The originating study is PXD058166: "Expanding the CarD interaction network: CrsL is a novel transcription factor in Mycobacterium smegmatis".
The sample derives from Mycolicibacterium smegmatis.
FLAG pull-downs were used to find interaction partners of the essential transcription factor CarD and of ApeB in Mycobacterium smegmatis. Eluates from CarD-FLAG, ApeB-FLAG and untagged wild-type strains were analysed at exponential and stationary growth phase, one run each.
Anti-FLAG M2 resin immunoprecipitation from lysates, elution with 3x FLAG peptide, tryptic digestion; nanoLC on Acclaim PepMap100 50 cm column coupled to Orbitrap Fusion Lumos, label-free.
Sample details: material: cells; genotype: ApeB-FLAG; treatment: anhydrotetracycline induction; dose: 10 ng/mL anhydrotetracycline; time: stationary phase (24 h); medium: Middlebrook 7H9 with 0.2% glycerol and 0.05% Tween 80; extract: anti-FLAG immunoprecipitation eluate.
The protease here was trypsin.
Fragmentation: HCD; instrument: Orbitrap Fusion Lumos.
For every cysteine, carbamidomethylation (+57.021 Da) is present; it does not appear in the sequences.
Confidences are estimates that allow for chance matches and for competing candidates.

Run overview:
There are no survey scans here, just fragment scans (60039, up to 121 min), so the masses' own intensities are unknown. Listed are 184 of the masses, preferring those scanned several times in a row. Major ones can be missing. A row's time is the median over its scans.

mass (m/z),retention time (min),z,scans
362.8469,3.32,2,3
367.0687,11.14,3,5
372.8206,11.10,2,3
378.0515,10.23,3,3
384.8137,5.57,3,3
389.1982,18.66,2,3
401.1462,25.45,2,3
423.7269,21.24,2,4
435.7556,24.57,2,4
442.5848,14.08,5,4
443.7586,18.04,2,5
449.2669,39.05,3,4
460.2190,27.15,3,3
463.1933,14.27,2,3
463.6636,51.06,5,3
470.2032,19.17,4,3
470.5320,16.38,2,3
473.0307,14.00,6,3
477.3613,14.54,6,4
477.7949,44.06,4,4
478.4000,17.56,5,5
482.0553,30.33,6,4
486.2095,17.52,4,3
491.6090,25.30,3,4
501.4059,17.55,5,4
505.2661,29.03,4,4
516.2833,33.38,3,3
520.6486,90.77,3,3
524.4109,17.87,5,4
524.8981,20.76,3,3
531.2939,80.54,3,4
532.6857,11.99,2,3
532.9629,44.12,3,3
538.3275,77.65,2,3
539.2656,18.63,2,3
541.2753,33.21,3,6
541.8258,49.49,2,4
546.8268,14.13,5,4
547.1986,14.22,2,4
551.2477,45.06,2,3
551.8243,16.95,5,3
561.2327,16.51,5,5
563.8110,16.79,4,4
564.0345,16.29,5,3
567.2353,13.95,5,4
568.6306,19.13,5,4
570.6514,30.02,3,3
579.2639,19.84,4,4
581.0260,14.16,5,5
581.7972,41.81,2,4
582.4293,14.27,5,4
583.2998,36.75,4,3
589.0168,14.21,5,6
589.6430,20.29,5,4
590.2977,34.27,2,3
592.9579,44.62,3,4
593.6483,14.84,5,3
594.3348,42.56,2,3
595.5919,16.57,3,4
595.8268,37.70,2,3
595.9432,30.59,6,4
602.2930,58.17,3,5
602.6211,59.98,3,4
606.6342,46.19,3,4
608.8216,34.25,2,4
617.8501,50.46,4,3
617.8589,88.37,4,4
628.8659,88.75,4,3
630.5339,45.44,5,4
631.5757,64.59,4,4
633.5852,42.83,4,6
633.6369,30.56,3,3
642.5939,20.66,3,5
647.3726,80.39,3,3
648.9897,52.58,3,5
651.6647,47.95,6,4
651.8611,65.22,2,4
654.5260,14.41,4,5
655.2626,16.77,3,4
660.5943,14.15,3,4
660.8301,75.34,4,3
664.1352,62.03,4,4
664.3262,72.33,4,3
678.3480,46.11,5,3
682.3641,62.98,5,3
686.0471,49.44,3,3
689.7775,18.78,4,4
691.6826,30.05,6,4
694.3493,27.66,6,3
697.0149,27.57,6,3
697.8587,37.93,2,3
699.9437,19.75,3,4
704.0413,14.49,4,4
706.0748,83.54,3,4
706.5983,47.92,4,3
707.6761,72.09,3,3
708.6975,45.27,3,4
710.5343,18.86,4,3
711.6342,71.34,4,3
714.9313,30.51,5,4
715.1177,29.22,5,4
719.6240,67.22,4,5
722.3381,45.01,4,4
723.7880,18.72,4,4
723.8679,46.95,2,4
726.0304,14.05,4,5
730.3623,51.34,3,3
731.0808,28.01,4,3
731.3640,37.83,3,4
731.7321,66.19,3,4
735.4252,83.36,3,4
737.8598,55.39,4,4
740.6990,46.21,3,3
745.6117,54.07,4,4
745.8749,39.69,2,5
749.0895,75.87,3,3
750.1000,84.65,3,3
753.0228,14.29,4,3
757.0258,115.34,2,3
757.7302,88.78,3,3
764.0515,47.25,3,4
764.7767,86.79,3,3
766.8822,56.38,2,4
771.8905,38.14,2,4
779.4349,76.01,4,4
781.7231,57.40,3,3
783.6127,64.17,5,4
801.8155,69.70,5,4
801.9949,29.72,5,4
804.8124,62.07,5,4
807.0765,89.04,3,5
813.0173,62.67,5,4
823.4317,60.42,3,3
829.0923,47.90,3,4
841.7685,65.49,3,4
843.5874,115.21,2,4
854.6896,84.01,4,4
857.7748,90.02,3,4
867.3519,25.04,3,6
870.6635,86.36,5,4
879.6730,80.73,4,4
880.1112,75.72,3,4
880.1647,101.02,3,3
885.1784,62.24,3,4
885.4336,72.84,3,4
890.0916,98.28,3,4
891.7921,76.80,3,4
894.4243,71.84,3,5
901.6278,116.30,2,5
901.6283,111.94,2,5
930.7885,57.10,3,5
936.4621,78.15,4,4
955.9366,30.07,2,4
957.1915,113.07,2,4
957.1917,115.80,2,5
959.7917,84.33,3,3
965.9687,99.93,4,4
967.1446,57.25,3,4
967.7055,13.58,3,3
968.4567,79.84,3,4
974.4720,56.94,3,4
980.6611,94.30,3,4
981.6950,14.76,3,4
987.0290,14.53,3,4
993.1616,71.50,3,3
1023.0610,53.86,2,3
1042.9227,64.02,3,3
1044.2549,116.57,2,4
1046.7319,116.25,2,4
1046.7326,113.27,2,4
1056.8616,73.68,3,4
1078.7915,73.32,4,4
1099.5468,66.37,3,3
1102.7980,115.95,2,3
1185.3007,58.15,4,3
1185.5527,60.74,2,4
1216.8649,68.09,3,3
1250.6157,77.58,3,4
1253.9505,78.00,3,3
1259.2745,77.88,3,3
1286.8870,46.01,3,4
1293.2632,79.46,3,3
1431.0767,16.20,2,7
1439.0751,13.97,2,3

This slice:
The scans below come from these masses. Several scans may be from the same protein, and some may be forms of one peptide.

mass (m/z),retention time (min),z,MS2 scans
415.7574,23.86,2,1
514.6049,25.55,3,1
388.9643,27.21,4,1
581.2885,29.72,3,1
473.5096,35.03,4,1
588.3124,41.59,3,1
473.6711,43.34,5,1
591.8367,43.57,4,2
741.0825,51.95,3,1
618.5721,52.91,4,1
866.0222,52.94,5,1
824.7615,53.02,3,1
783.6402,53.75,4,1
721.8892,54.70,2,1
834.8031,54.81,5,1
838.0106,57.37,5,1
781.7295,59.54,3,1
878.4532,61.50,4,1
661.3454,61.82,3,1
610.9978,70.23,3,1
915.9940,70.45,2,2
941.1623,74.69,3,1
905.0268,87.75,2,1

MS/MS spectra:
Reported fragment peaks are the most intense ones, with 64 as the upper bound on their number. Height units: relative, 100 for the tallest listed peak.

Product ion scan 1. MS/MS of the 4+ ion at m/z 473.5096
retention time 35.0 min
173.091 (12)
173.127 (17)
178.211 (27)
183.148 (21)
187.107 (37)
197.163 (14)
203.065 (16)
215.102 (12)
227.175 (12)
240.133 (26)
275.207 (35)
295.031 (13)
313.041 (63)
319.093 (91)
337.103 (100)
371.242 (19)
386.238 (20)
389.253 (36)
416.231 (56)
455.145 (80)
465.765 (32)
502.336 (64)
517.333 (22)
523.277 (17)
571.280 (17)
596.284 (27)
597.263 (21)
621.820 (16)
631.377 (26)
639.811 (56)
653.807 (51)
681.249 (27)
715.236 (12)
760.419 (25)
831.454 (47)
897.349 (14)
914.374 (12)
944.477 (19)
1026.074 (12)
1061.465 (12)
Interpreted peaks: 275.207 y2 +KK, 517.333 y4 +IE, 760.419 y6 +NE, 831.454 y7 +A, 416.231 y7++, 465.765 y8++ +V, 523.277 y9++ +D, 389.253 b3 +KFL, 502.336 b4 +L, 631.377 b5 +E, 386.238 y3-H2O, 621.820 y11-H2O++, 371.242 b3-H2O, 944.477 b8-NH3
Sequence: KFLLENTDVANEIEKK - 99%
Protein: Protein RecA (recA, Q59560)

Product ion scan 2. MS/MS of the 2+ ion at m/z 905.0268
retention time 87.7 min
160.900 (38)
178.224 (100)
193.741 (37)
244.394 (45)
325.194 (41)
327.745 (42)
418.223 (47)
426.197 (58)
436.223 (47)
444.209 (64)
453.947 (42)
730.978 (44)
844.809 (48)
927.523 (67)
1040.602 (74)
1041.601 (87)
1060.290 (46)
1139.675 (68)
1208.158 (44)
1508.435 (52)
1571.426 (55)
Interpreted peaks: 927.523 y9, 1040.602 y10 +I, 1139.675 y11 +V, 444.209 b5, 426.197 b5-H2O, 1041.601 y10 isotope
Sequence: SGALDIIVIDSVAALVPR - 60% or none of these - 40%
Protein: Protein RecA (recA, Q59560), if the peptide is right

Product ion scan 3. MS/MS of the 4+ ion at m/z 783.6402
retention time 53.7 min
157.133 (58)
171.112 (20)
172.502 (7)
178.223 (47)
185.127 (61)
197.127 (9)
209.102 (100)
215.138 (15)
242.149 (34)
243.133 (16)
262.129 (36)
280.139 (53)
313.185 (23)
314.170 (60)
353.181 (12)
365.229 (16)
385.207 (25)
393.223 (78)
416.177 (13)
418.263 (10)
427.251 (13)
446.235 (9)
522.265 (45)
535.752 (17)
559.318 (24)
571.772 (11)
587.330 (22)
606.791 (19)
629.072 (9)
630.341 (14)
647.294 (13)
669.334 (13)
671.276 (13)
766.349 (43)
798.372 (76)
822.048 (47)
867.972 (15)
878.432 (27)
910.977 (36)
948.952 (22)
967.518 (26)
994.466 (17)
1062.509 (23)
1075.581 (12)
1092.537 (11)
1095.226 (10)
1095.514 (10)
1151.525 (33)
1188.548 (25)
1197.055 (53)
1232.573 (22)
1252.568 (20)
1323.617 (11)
Interpreted peaks: 446.235 y4, 559.318 y5 +L, 878.432 y8 +FGD, 1151.525 y11 +GTD, 1252.568 y12 +T, 1323.617 y13 +A, 766.349 y15++ +AH, 1062.509 y20++, 1197.055 y23++ +PGD, 798.372 y23+++, 1232.573 y24++ +A, 822.048 y24+++, 185.127 b2 +AI, 314.170 b3 +E, 427.251 b4 +L, 1188.548 y23-NH3++, 157.133 a2, 171.112 internal GL, 209.102 internal AH, 215.138 internal IE-CO, 242.149 internal LAG, 243.133 internal IE, 280.139 internal AHA, 313.185 internal AGLA, 385.207 internal LAEA
Sequence: AIELAGLAPGDIDHINAHATGTDFGDLAEAR - 90%
Protein: 3-oxoacyl-[acyl-carrier-protein] synthase 2 (MSMEG_1204, A0QRQ7)

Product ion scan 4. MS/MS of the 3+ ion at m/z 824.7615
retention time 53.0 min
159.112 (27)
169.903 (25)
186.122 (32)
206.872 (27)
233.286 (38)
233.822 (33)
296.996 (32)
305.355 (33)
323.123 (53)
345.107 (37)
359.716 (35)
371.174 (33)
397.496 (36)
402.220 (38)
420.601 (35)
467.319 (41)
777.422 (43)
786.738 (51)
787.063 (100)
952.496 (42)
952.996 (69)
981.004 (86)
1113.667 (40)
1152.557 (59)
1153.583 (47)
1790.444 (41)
Interpreted peaks: 402.220 y6++, 1152.557 y9 +FSD, 952.496 y16++, 981.004 y17++ +G, 786.738 y20+++ +PNW, 952.996 y16++ isotope
Sequence: IPNWGPINLNTVFSDQDERKK with an M+1 precursor - 60% or none of these - 40%
Protein: Hydrolase (MSMEG_2669, A0QVR8), if the peptide is right

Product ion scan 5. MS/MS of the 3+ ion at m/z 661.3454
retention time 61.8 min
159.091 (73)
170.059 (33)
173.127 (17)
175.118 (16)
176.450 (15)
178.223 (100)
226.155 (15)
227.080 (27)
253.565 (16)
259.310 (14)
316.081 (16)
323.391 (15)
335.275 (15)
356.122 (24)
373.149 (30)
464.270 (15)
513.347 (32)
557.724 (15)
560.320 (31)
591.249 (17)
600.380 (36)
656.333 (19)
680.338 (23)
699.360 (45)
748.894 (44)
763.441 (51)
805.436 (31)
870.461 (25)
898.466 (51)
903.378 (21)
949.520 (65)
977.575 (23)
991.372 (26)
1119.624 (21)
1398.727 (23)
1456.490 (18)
Interpreted peaks: 175.118 y1 +R, 513.347 y4 +PLK, 600.380 y5 +S, 763.441 y6 +Y, 949.520 y7 +W, 1119.624 y9 +GL, 560.320 y9++, 699.360 y11++ +YD, 748.894 y12++ +V, 805.436 y13++ +L, 898.466 y15++ +GE, 373.149 b3 +WGE, 159.091 imm W
Sequence: WGELVYDGLWYSPLKR - 99%
Protein: Argininosuccinate synthase (argG, A0QYS6)

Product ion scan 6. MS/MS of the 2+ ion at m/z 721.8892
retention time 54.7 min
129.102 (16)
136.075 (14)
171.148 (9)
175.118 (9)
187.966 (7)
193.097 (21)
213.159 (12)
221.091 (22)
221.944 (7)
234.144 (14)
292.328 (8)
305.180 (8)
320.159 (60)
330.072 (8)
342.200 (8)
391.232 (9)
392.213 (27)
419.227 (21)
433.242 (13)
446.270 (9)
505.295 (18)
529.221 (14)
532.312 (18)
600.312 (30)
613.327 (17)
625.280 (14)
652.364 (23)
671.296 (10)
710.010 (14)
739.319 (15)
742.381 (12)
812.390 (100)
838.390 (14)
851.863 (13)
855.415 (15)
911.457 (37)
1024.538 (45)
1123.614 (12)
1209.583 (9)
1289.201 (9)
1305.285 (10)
Interpreted peaks: 175.118 y1 +R, 600.312 y4 +VYY, 812.390 y6 +PD, 911.457 y7 +V, 1024.538 y8 +L, 1123.614 y9 +V, 221.091 b2 +GY, 320.159 b3 +V, 419.227 b4 +V, 532.312 b5 +L, 193.097 a2, 391.232 a4, 213.159 internal VL, 136.075 imm Y
Sequence: GYVVLVPDVYYR - 99%
Protein: Hydrolase (MSMEG_2669, A0QVR8)

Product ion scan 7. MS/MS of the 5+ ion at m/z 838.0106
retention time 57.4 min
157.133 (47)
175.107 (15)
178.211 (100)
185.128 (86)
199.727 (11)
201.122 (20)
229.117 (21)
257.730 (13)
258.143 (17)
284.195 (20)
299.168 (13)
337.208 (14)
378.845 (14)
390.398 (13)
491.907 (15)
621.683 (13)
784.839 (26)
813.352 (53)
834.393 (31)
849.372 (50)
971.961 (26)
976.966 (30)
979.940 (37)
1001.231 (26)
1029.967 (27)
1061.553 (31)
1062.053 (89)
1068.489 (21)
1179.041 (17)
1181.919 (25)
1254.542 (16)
Interpreted peaks: 834.393 y7, 1068.489 y9 +SF, 1254.542 y11 +DA, 784.839 y14++ +AEN, 813.352 y15++ +G, 979.940 y18++ +YVA, 185.128 b2 +IA, 284.195 b3 +V, 157.133 a2, 299.168 internal QAV
Sequence: IAVEDDPDSPHLLADKIQAVVYVAGAENDASFTEDDAKR with an M+1 precursor - 50% or IAVEDDPDSPHLLADKIQAVVYVAGAEN(deam)DASFTEDDAKR - 5% or none of these - 45%
Protein: Hydrolase (MSMEG_2669, A0QVR8), if the peptide is right

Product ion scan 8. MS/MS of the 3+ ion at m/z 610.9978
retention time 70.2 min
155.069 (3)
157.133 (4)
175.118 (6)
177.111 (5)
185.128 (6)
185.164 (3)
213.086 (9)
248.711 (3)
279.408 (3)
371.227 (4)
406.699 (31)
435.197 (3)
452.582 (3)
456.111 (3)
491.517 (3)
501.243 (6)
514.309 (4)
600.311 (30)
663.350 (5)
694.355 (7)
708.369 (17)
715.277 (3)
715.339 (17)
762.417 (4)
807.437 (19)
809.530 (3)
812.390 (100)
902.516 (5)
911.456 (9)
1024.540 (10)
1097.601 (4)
Relative to scan 6, the neutral mass is about 388.21 Da heavier. The peaks in common include that scan's y1, y4, y6, y7 and y8. Shifted by that mass: scan 6's b3 to 708.369 (b7 here), b4 to 807.437 (b8 here).
Interpreted peaks: 175.118 y1 +R, 501.243 y3 +YY, 600.311 y4 +V, 715.339 y5 +D, 812.390 y6 +P, 406.699 y6++, 911.456 y7 +V, 1024.540 y8 +L, 185.128 b2 +LA, 708.369 b7, 807.437 b8 +V, 902.516 b9-H2O, 157.133 a2, 213.086 internal PD
Sequence: LAGFGYVVLVPDVYYR - 99%
Protein: Hydrolase (MSMEG_2669, A0QVR8)

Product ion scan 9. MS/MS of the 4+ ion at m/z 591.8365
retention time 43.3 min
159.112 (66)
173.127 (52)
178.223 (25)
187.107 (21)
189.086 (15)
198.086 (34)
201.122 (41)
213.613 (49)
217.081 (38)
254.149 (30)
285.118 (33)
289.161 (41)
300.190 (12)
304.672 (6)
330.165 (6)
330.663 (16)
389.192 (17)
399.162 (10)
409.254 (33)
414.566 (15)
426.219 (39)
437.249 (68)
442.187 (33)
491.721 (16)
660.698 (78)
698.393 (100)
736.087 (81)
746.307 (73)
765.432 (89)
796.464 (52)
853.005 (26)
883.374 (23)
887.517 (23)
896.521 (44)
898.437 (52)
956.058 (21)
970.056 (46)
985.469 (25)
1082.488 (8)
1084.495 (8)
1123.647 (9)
Interpreted peaks: 289.161 y3 +GGR, 426.219 y4 +H, 213.613 y4++, 330.663 y6++ +SF, 414.566 y12+++, 660.698 y19+++, 698.393 y20+++ +I, 736.087 y21+++ +L, 1123.647 b11, 796.464 b16++, 853.005 b17++ +L, 896.521 b18++ +S, 970.056 b19++ +F, 254.149 b3-H2O, 887.517 b18-H2O++, 173.127 internal SL-CO, 201.122 internal SL
Sequence: ASLIVATRVPDRVAAALSFHGGR - 90%
Protein: Hydrolase (MSMEG_2669, A0QVR8)

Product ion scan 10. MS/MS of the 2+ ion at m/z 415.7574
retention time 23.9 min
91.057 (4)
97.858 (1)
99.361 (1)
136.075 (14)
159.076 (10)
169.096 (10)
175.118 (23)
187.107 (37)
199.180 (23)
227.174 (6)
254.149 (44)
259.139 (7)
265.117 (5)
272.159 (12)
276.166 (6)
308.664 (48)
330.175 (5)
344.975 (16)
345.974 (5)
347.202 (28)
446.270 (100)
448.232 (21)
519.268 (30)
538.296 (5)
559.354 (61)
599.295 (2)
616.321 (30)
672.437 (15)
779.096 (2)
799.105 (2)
Interpreted peaks: 175.118 y1 +R, 276.166 y2 +T, 347.202 y3 +A, 446.270 y4 +V, 559.354 y5 +I, 672.437 y6 +L, 159.076 b2 +AS, 272.159 b3 +L, 259.139 y2-NH3, 330.175 y3-NH3, 254.149 b3-H2O, 199.180 internal LI-CO, 227.174 internal LI
Sequence: ASLIVATR - 99%
Protein: Hydrolase (MSMEG_2669, A0QVR8)

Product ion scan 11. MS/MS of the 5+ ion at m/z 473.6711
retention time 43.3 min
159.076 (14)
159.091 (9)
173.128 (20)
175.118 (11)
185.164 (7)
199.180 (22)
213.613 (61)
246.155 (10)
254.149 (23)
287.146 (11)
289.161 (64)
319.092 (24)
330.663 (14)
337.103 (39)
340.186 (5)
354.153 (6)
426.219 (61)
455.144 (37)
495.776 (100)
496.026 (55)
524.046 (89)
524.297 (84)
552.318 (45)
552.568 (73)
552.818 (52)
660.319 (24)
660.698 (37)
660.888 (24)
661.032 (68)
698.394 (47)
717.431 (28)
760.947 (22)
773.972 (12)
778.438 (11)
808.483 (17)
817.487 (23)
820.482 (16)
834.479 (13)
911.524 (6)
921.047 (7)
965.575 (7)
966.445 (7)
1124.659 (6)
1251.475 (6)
Same neutral mass as scan 9, at another charge and at about the same time. The peaks in common include that scan's y3, y4, y4++, y6++, y19+++ and y20+++.
Interpreted peaks: 175.118 y1 +R, 289.161 y3 +GG, 426.219 y4 +H, 213.613 y4++, 287.146 y5++ +F, 660.319 y6 +S, 330.663 y6++, 660.698 y19+++, 698.394 y20+++ +I, 159.076 b2 +AS, 760.947 b15++, 254.149 b3-H2O, 661.032 y19+++ isotope
Sequence: ASLIVATRVPDRVAAALSFHGGR - 90%
Protein: Hydrolase (MSMEG_2669, A0QVR8)

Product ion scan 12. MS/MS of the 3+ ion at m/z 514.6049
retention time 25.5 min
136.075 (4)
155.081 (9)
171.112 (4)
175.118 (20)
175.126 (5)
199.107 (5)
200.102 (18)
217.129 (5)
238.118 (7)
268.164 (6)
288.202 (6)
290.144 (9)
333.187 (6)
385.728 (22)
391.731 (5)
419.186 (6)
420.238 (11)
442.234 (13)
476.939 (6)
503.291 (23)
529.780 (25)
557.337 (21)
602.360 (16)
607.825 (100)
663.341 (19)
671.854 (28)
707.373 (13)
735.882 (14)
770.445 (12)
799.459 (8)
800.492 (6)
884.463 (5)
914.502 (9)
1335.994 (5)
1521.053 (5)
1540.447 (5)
Interpreted peaks: 175.118 y1 +R, 290.144 y2 +D, 419.186 y3 +E, 529.780 y9++, 607.825 y11++ +GV, 671.854 y12++ +Q, 707.373 y13++ +A, 735.882 y14++ +G, 200.102 b3 +AGA, 663.341 y12-NH3++
Sequence: AGAQGVGRLDVVEDR - 99%
Protein: Argininosuccinate synthase (argG, A0QYS6)
Apparently also in the isolation window: LGSPAVGIASR, charge 2, m/z 514.30; its peaks: 171.112 b2, 333.187 y3, 503.291 y5, 602.360 y6, 770.445 y8, 914.502 y10

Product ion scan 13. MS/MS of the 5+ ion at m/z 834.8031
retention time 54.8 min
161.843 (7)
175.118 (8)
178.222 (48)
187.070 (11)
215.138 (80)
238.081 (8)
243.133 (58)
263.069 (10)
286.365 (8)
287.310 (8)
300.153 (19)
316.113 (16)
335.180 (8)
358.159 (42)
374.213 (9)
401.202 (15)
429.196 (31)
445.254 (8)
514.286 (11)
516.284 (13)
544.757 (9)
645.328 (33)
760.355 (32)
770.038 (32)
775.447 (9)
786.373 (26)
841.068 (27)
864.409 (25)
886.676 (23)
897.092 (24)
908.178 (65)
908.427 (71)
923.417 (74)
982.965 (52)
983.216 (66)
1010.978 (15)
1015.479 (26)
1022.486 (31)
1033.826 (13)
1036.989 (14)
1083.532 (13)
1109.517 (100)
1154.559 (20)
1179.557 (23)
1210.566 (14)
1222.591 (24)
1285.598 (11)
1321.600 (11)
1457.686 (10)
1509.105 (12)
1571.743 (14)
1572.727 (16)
Interpreted peaks: 175.118 y1 +R, 374.213 y3 +AQ, 445.254 y4 +A, 516.284 y5 +A, 645.328 y6 +E, 760.355 y7 +D, 923.417 y8 +Y, 1022.486 y9 +V, 1109.517 y10 +S, 1222.591 y11 +L, 1571.743 y14 +PDH, 786.373 y14++, 1154.559 y22++, 770.038 y22+++, 243.133 b2 +LE, 358.159 b3 +D, 429.196 b4 +A, 215.138 a2, 401.202 a4, 187.070 internal DA, 300.153 internal DAL, 316.113 internal EDA
Sequence: LEDALSGASVEHTIEFYPAGHGFAVPDHLSVYDEAAAQR - 90%
Protein: Hydrolase (MSMEG_2669, A0QVR8)

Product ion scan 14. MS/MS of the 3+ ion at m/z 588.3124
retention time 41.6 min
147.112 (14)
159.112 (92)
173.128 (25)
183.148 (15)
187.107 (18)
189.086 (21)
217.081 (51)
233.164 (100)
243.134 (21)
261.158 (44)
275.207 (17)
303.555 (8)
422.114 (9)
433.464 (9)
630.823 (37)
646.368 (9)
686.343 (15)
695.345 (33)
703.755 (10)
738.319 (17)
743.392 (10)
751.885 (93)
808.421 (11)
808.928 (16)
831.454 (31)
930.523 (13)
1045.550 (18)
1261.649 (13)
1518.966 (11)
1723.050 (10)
Compared with scan 1, this peptide measures about 128.09 Da lighter. The peaks in common include that scan's y2 and y7. Shifted by that mass: that scan's b3 to 261.158 (b2 here).
Interpreted peaks: 147.112 y1 +K, 275.207 y2 +K, 646.368 y5 +EIE, 831.454 y7 +AN, 930.523 y8 +V, 1045.550 y9 +D, 630.823 y11++ +NT, 695.345 y12++ +E, 751.885 y13++ +L, 808.421 y14++ +L, 261.158 b2 +FL, 743.392 y6-NH3, 686.343 y12-H2O++, 233.164 a2, 189.086 internal TD-CO, 217.081 internal TD, 243.134 internal LE, 808.928 y14++ isotope
Sequence: FLLENTDVANEIEKK - 99%
Protein: Protein RecA (recA, Q59560)

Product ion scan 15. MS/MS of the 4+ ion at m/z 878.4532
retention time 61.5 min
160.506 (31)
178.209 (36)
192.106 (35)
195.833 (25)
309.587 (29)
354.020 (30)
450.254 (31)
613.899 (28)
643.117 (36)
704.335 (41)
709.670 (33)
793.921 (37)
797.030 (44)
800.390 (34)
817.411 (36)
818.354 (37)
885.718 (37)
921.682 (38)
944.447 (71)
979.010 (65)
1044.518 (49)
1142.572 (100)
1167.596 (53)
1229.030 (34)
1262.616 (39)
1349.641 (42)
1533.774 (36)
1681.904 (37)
Interpreted peaks: none
Sequence: unassigned

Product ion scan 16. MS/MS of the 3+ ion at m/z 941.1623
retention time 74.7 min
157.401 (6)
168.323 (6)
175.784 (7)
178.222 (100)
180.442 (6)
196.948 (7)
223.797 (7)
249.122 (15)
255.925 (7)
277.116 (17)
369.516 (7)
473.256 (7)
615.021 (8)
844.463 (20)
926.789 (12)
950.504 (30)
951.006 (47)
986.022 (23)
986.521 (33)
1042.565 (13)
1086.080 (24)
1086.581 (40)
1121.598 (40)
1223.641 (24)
Interpreted peaks: 844.463 y14++, 950.504 y16++ +PD, 986.022 y17++ +A, 1042.565 y18++ +L, 1086.080 y19++ +S, 1121.598 y20++ +A, 1223.641 y22++ +GF, 277.116 b2 +FE, 249.122 a2, 951.006 y16++ isotope, 986.521 y17++ isotope, 1086.581 y19++ isotope
Sequence: FEVGFASLAPDLQVLAPVRDYAWTR - 90%
Protein: Argininosuccinate synthase (argG, A0QYS6)

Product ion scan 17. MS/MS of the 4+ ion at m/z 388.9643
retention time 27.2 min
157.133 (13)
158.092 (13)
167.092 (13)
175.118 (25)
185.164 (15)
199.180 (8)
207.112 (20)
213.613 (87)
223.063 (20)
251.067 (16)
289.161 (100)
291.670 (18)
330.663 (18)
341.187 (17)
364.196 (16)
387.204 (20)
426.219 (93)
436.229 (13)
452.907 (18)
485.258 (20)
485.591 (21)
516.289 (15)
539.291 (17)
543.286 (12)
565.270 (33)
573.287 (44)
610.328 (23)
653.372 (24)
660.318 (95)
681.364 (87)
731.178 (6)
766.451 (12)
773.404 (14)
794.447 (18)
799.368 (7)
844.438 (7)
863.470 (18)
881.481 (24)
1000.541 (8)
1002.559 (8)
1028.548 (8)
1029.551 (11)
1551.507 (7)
Relative to scan 9, the neutral mass is about 811.49 Da lighter. Recurring here: scan 9's y3, y4, y4++ and y6++.
Interpreted peaks: 175.118 y1 +R, 289.161 y3 +GG, 426.219 y4 +H, 213.613 y4++, 573.287 y5 +F, 660.318 y6 +S, 330.663 y6++, 773.404 y7 +L, 387.204 y7++, 844.438 y8 +A, 452.907 y13+++, 485.258 y14+++ +P, 364.196 y14++++, 158.092 y1-NH3, 539.291 internal PDRVA, 610.328 internal PDRVAA, 485.591 y14+++ isotope
Sequence: VPDRVAAALSFHGGR - 99%
Protein: Hydrolase (MSMEG_2669, A0QVR8)

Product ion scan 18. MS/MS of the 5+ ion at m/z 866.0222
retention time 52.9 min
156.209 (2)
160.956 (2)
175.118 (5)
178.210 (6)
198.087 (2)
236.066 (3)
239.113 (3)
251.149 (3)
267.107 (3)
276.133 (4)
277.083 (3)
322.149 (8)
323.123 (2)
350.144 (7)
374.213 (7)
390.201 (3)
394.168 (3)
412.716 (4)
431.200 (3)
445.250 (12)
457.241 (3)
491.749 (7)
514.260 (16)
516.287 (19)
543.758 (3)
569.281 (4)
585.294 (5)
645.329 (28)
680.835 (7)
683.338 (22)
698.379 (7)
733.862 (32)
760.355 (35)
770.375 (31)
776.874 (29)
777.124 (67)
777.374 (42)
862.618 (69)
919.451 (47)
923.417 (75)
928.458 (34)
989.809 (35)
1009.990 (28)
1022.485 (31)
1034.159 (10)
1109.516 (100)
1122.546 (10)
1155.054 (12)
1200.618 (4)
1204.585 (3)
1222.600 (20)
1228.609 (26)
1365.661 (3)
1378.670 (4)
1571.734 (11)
Compared with scan 13, this peptide measures about 156.10 Da heavier. Shared peaks include scan 13's y5, y6, y7, y8, y9, y10, y11 and y14. Moved by the same mass: scan 13's b3 to 514.260 (b4 here), b4 to 585.294 (b5 here).
Interpreted peaks: 175.118 y1 +R, 374.213 y3 +AQ, 445.250 y4 +A, 516.287 y5 +A, 645.329 y6 +E, 760.355 y7 +D, 923.417 y8 +Y, 1022.485 y9 +V, 1109.516 y10 +S, 1222.600 y11 +L, 1571.734 y14 +PDH, 514.260 b4, 585.294 b5 +A, 698.379 b6 +L, 457.241 b9++ +SGA, 1228.609 b12 +SVE, 1365.661 b13 +H, 683.338 b13++, 733.862 b14++ +T, 928.458 b17++ +IEF, 1009.990 b18++ +Y, 1122.546 b21++ +PAG, 989.809 b28+++, 1204.585 y11-H2O, 777.374 y14-H2O++, 412.716 b8-H2O++, 491.749 b10-H2O++, 919.451 b17-H2O++, 1200.618 a12, 862.618 precursor-NH3^5, 239.113 internal HT, 251.149 internal HL, 267.107 internal EH, 276.133 internal GFA, 350.144 internal PDH, 390.201 internal IEF
Sequence: RLEDALSGASVEHTIEFYPAGHGFAVPDHLSVYDEAAAQR - 99%
Protein: Hydrolase (MSMEG_2669, A0QVR8)

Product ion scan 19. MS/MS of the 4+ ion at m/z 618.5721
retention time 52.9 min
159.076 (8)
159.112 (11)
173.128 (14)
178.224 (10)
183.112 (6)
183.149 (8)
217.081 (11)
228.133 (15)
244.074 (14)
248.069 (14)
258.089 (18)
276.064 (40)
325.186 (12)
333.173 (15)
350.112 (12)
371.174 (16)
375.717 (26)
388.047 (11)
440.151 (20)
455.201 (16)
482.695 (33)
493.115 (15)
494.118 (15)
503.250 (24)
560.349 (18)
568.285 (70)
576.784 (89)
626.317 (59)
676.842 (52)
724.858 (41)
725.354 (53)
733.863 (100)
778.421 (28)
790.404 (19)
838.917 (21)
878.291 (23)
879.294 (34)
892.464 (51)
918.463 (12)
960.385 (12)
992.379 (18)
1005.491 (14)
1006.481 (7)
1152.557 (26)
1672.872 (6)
Interpreted peaks: 560.349 y4, 918.463 y7 +DQD, 1005.491 y8 +S, 503.250 y8++, 1152.557 y9 +F, 576.784 y9++, 626.317 y10++ +V, 676.842 y11++ +T, 733.863 y12++ +N, 790.404 y13++ +L, 325.186 b3 +IPN, 568.285 b5 +WG, 778.421 b7 +PI, 892.464 b8 +N, 724.858 y12-H2O++, 725.354 y12-NH3++, 838.917 y14-NH3++, 183.149 a2, 228.133 internal IN, 455.201 internal PNWG
Sequence: IPNWGPINLNTVFSDQDERKK - 98%
Protein: Hydrolase (MSMEG_2669, A0QVR8)

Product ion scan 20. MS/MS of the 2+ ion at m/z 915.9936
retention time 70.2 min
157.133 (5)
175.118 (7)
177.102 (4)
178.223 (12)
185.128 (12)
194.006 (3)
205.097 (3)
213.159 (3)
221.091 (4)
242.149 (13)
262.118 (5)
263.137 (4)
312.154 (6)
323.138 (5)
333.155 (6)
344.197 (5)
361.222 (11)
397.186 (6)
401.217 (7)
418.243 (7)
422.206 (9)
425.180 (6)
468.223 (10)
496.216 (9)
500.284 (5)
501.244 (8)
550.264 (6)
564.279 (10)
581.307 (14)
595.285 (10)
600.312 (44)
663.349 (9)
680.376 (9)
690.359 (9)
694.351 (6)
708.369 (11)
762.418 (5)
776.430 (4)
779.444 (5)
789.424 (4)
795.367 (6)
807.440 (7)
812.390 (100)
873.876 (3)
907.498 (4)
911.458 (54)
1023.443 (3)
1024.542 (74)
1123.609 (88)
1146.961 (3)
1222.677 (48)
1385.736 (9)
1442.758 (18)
The same neutral mass as scan 8, in a different charge state and at about the same time. Shared peaks include scan 8's b7, b8, y1, y3, y4, y6, y7 and y8.
Interpreted peaks: 175.118 y1 +R, 501.244 y3 +YY, 600.312 y4 +V, 812.390 y6 +PD, 911.458 y7 +V, 1024.542 y8 +L, 1123.609 y9 +V, 1222.677 y10 +V, 1385.736 y11 +Y, 1442.758 y12 +G, 185.128 b2 +LA, 242.149 b3 +G, 708.369 b7, 807.440 b8 +V, 795.367 y6-NH3, 690.359 b7-H2O, 789.424 b8-H2O, 157.133 a2, 680.376 a7, 779.444 a8, 177.102 internal GF-CO, 205.097 internal GF, 213.159 internal VL, 221.091 internal GY, 262.118 internal GFG, 263.137 internal YV, 312.154 internal VPD, 333.155 internal AGFG, 425.180 internal GFGY
Sequence: LAGFGYVVLVPDVYYR - 99%
Protein: Hydrolase (MSMEG_2669, A0QVR8)

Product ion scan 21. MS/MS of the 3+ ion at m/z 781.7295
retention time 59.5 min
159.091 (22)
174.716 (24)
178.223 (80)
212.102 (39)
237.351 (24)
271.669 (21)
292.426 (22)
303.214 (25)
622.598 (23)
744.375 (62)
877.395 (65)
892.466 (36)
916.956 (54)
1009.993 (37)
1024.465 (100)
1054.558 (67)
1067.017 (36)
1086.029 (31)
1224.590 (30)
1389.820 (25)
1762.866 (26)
Compared with scan 19, this peptide measures about 128.09 Da lighter. The peaks in common include that scan's b8. Shifted by that mass: that scan's y8 to 877.395 (y7 here), y9 to 1024.465 (y8 here).
Interpreted peaks: 303.214 y2 +RK, 877.395 y7, 1024.465 y8 +F, 1224.590 y10 +TV, 916.956 y16++, 1009.993 y17++ +W, 1067.017 y18++ +N, 892.466 b8, 212.102 internal PN, 159.091 imm W
Sequence: IPNWGPINLNTVFSDQDERK - 90%
Protein: Hydrolase (MSMEG_2669, A0QVR8)

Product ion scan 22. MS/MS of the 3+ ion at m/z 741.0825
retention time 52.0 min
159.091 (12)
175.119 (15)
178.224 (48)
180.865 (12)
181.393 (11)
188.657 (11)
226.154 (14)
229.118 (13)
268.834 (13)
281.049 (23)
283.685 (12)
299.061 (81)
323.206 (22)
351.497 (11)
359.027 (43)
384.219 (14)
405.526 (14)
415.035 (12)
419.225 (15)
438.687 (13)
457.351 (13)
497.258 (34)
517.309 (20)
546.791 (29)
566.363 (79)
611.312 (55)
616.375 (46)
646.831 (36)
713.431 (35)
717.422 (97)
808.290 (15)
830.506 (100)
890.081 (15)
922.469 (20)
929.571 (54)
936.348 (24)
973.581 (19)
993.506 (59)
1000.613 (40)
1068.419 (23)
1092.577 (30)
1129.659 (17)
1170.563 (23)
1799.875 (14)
Interpreted peaks: 175.119 y1 +R, 517.309 y4 +QTL, 616.375 y5 +V, 717.422 y6 +T, 830.506 y7 +L, 929.571 y8 +V, 1000.613 y9 +A, 1129.659 y10 +E, 922.469 b11, 993.506 b12 +A, 497.258 b12++, 1092.577 b13 +V, 546.791 b13++, 611.312 b14++ +E, 646.831 b15++ +A, 229.118 internal VE
Sequence: AALGHSLGSAGAVEAVLTVQTLR - 90%
Protein: 3-oxoacyl-[acyl-carrier-protein] synthase 2 (MSMEG_1204, A0QRQ7)

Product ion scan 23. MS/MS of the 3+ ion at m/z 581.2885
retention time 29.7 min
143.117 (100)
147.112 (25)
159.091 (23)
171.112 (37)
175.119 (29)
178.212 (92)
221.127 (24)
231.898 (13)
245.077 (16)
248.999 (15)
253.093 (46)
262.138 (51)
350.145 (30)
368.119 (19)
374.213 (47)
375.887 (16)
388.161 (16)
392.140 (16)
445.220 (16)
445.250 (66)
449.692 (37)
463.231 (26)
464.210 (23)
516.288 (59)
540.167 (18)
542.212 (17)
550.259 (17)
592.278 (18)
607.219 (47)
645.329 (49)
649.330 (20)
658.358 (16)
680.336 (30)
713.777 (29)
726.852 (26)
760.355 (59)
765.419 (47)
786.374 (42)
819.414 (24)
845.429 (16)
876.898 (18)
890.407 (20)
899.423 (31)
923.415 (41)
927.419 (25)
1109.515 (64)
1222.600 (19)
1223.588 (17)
Against scan 13, this peptide measures about 2428.14 Da lighter. Recurring here: scan 13's y4, y5, y6, y7, y8, y10, y11 and y14++.
Interpreted peaks: 175.119 y1 +R, 374.213 y3 +AQ, 445.250 y4 +A, 516.288 y5 +A, 645.329 y6 +E, 760.355 y7 +D, 923.415 y8 +Y, 1109.515 y10 +SV, 1222.600 y11 +L, 680.336 y12++ +H, 786.374 y14++ +PD, 171.112 b2 +AV, 143.117 a2, 245.077 internal DE, 253.093 internal DH, 350.145 internal PDH, 463.231 internal PDHL, 550.259 internal PDHLS, 649.330 internal PDHLSV
Sequence: AVPDHLSVYDEAAAQR - 99%
Protein: Hydrolase (MSMEG_2669, A0QVR8)

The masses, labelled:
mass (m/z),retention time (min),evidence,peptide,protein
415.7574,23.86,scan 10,ASLIVATR,Hydrolase (A0QVR8)
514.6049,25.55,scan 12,AGAQGVGRLDVVEDR,argG
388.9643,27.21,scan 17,VPDRVAAALSFHGGR,Hydrolase (A0QVR8)
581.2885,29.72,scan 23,AVPDHLSVYDEAAAQR,Hydrolase (A0QVR8)
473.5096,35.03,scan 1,KFLLENTDVANEIEKK,recA
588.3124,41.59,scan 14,FLLENTDVANEIEKK,recA
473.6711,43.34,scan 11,ASLIVATRVPDRVAAALSFHGGR,Hydrolase (A0QVR8)
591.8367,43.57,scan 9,ASLIVATRVPDRVAAALSFHGGR,Hydrolase (A0QVR8)
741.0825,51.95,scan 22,AALGHSLGSAGAVEAVLTVQTLR,3-oxoacyl-[acyl-carrier-protein] synthase 2 (A0QRQ7)
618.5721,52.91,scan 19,IPNWGPINLNTVFSDQDERKK,Hydrolase (A0QVR8)
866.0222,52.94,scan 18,RLEDALSGASVEHTIEFYPAGHGFAVPDHLSVYDEAAAQR,Hydrolase (A0QVR8)
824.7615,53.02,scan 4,IPNWGPINLNTVFSDQDERKK with an M+1 precursor (uncertain),"Hydrolase (A0QVR8), if the peptide is right"
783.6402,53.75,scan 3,AIELAGLAPGDIDHINAHATGTDFGDLAEAR,3-oxoacyl-[acyl-carrier-protein] synthase 2 (A0QRQ7)
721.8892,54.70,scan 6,GYVVLVPDVYYR,Hydrolase (A0QVR8)
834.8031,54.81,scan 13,LEDALSGASVEHTIEFYPAGHGFAVPDHLSVYDEAAAQR,Hydrolase (A0QVR8)
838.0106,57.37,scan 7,IAVEDDPDSPHLLADKIQAVVYVAGAENDASFTEDDAKR with an M+1 precursor (only a guess),"Hydrolase (A0QVR8), if the peptide is right"
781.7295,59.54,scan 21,IPNWGPINLNTVFSDQDERK,Hydrolase (A0QVR8)
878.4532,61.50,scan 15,unlabelled,-
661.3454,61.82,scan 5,WGELVYDGLWYSPLKR,argG
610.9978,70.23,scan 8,LAGFGYVVLVPDVYYR,Hydrolase (A0QVR8)
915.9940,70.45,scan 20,LAGFGYVVLVPDVYYR,Hydrolase (A0QVR8)
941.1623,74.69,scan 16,FEVGFASLAPDLQVLAPVRDYAWTR,argG
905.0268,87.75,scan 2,SGALDIIVIDSVAALVPR (uncertain),"recA, if the peptide is right"

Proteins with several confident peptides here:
- Scans 1 and 14: 2 peptides of Protein RecA (recA, Q59560). These scans cover residues 309-324 of its 349 residues. Scan 2 may belong here too.
- Scans 3 and 22: 2 peptides of 3-oxoacyl-[acyl-carrier-protein] synthase 2 (MSMEG_1204, A0QRQ7). These scans cover residues 293-323 and 341-363 of its 416 residues.
- Scans 5, 12 and 16: 3 peptides of Argininosuccinate synthase (argG, A0QYS6). These scans cover residues 128-152, 248-262 and 307-322 of its 399 residues.
- Scans 6, 8, 9, 10, 11, 13, 17, 18, 19, 20, 21 and 23: 10 peptides of Hydrolase (MSMEG_2669, A0QVR8). These scans cover residues 51-87, 133-155 and 194-233 of its 249 residues. Scans 4 and 7 may belong here too.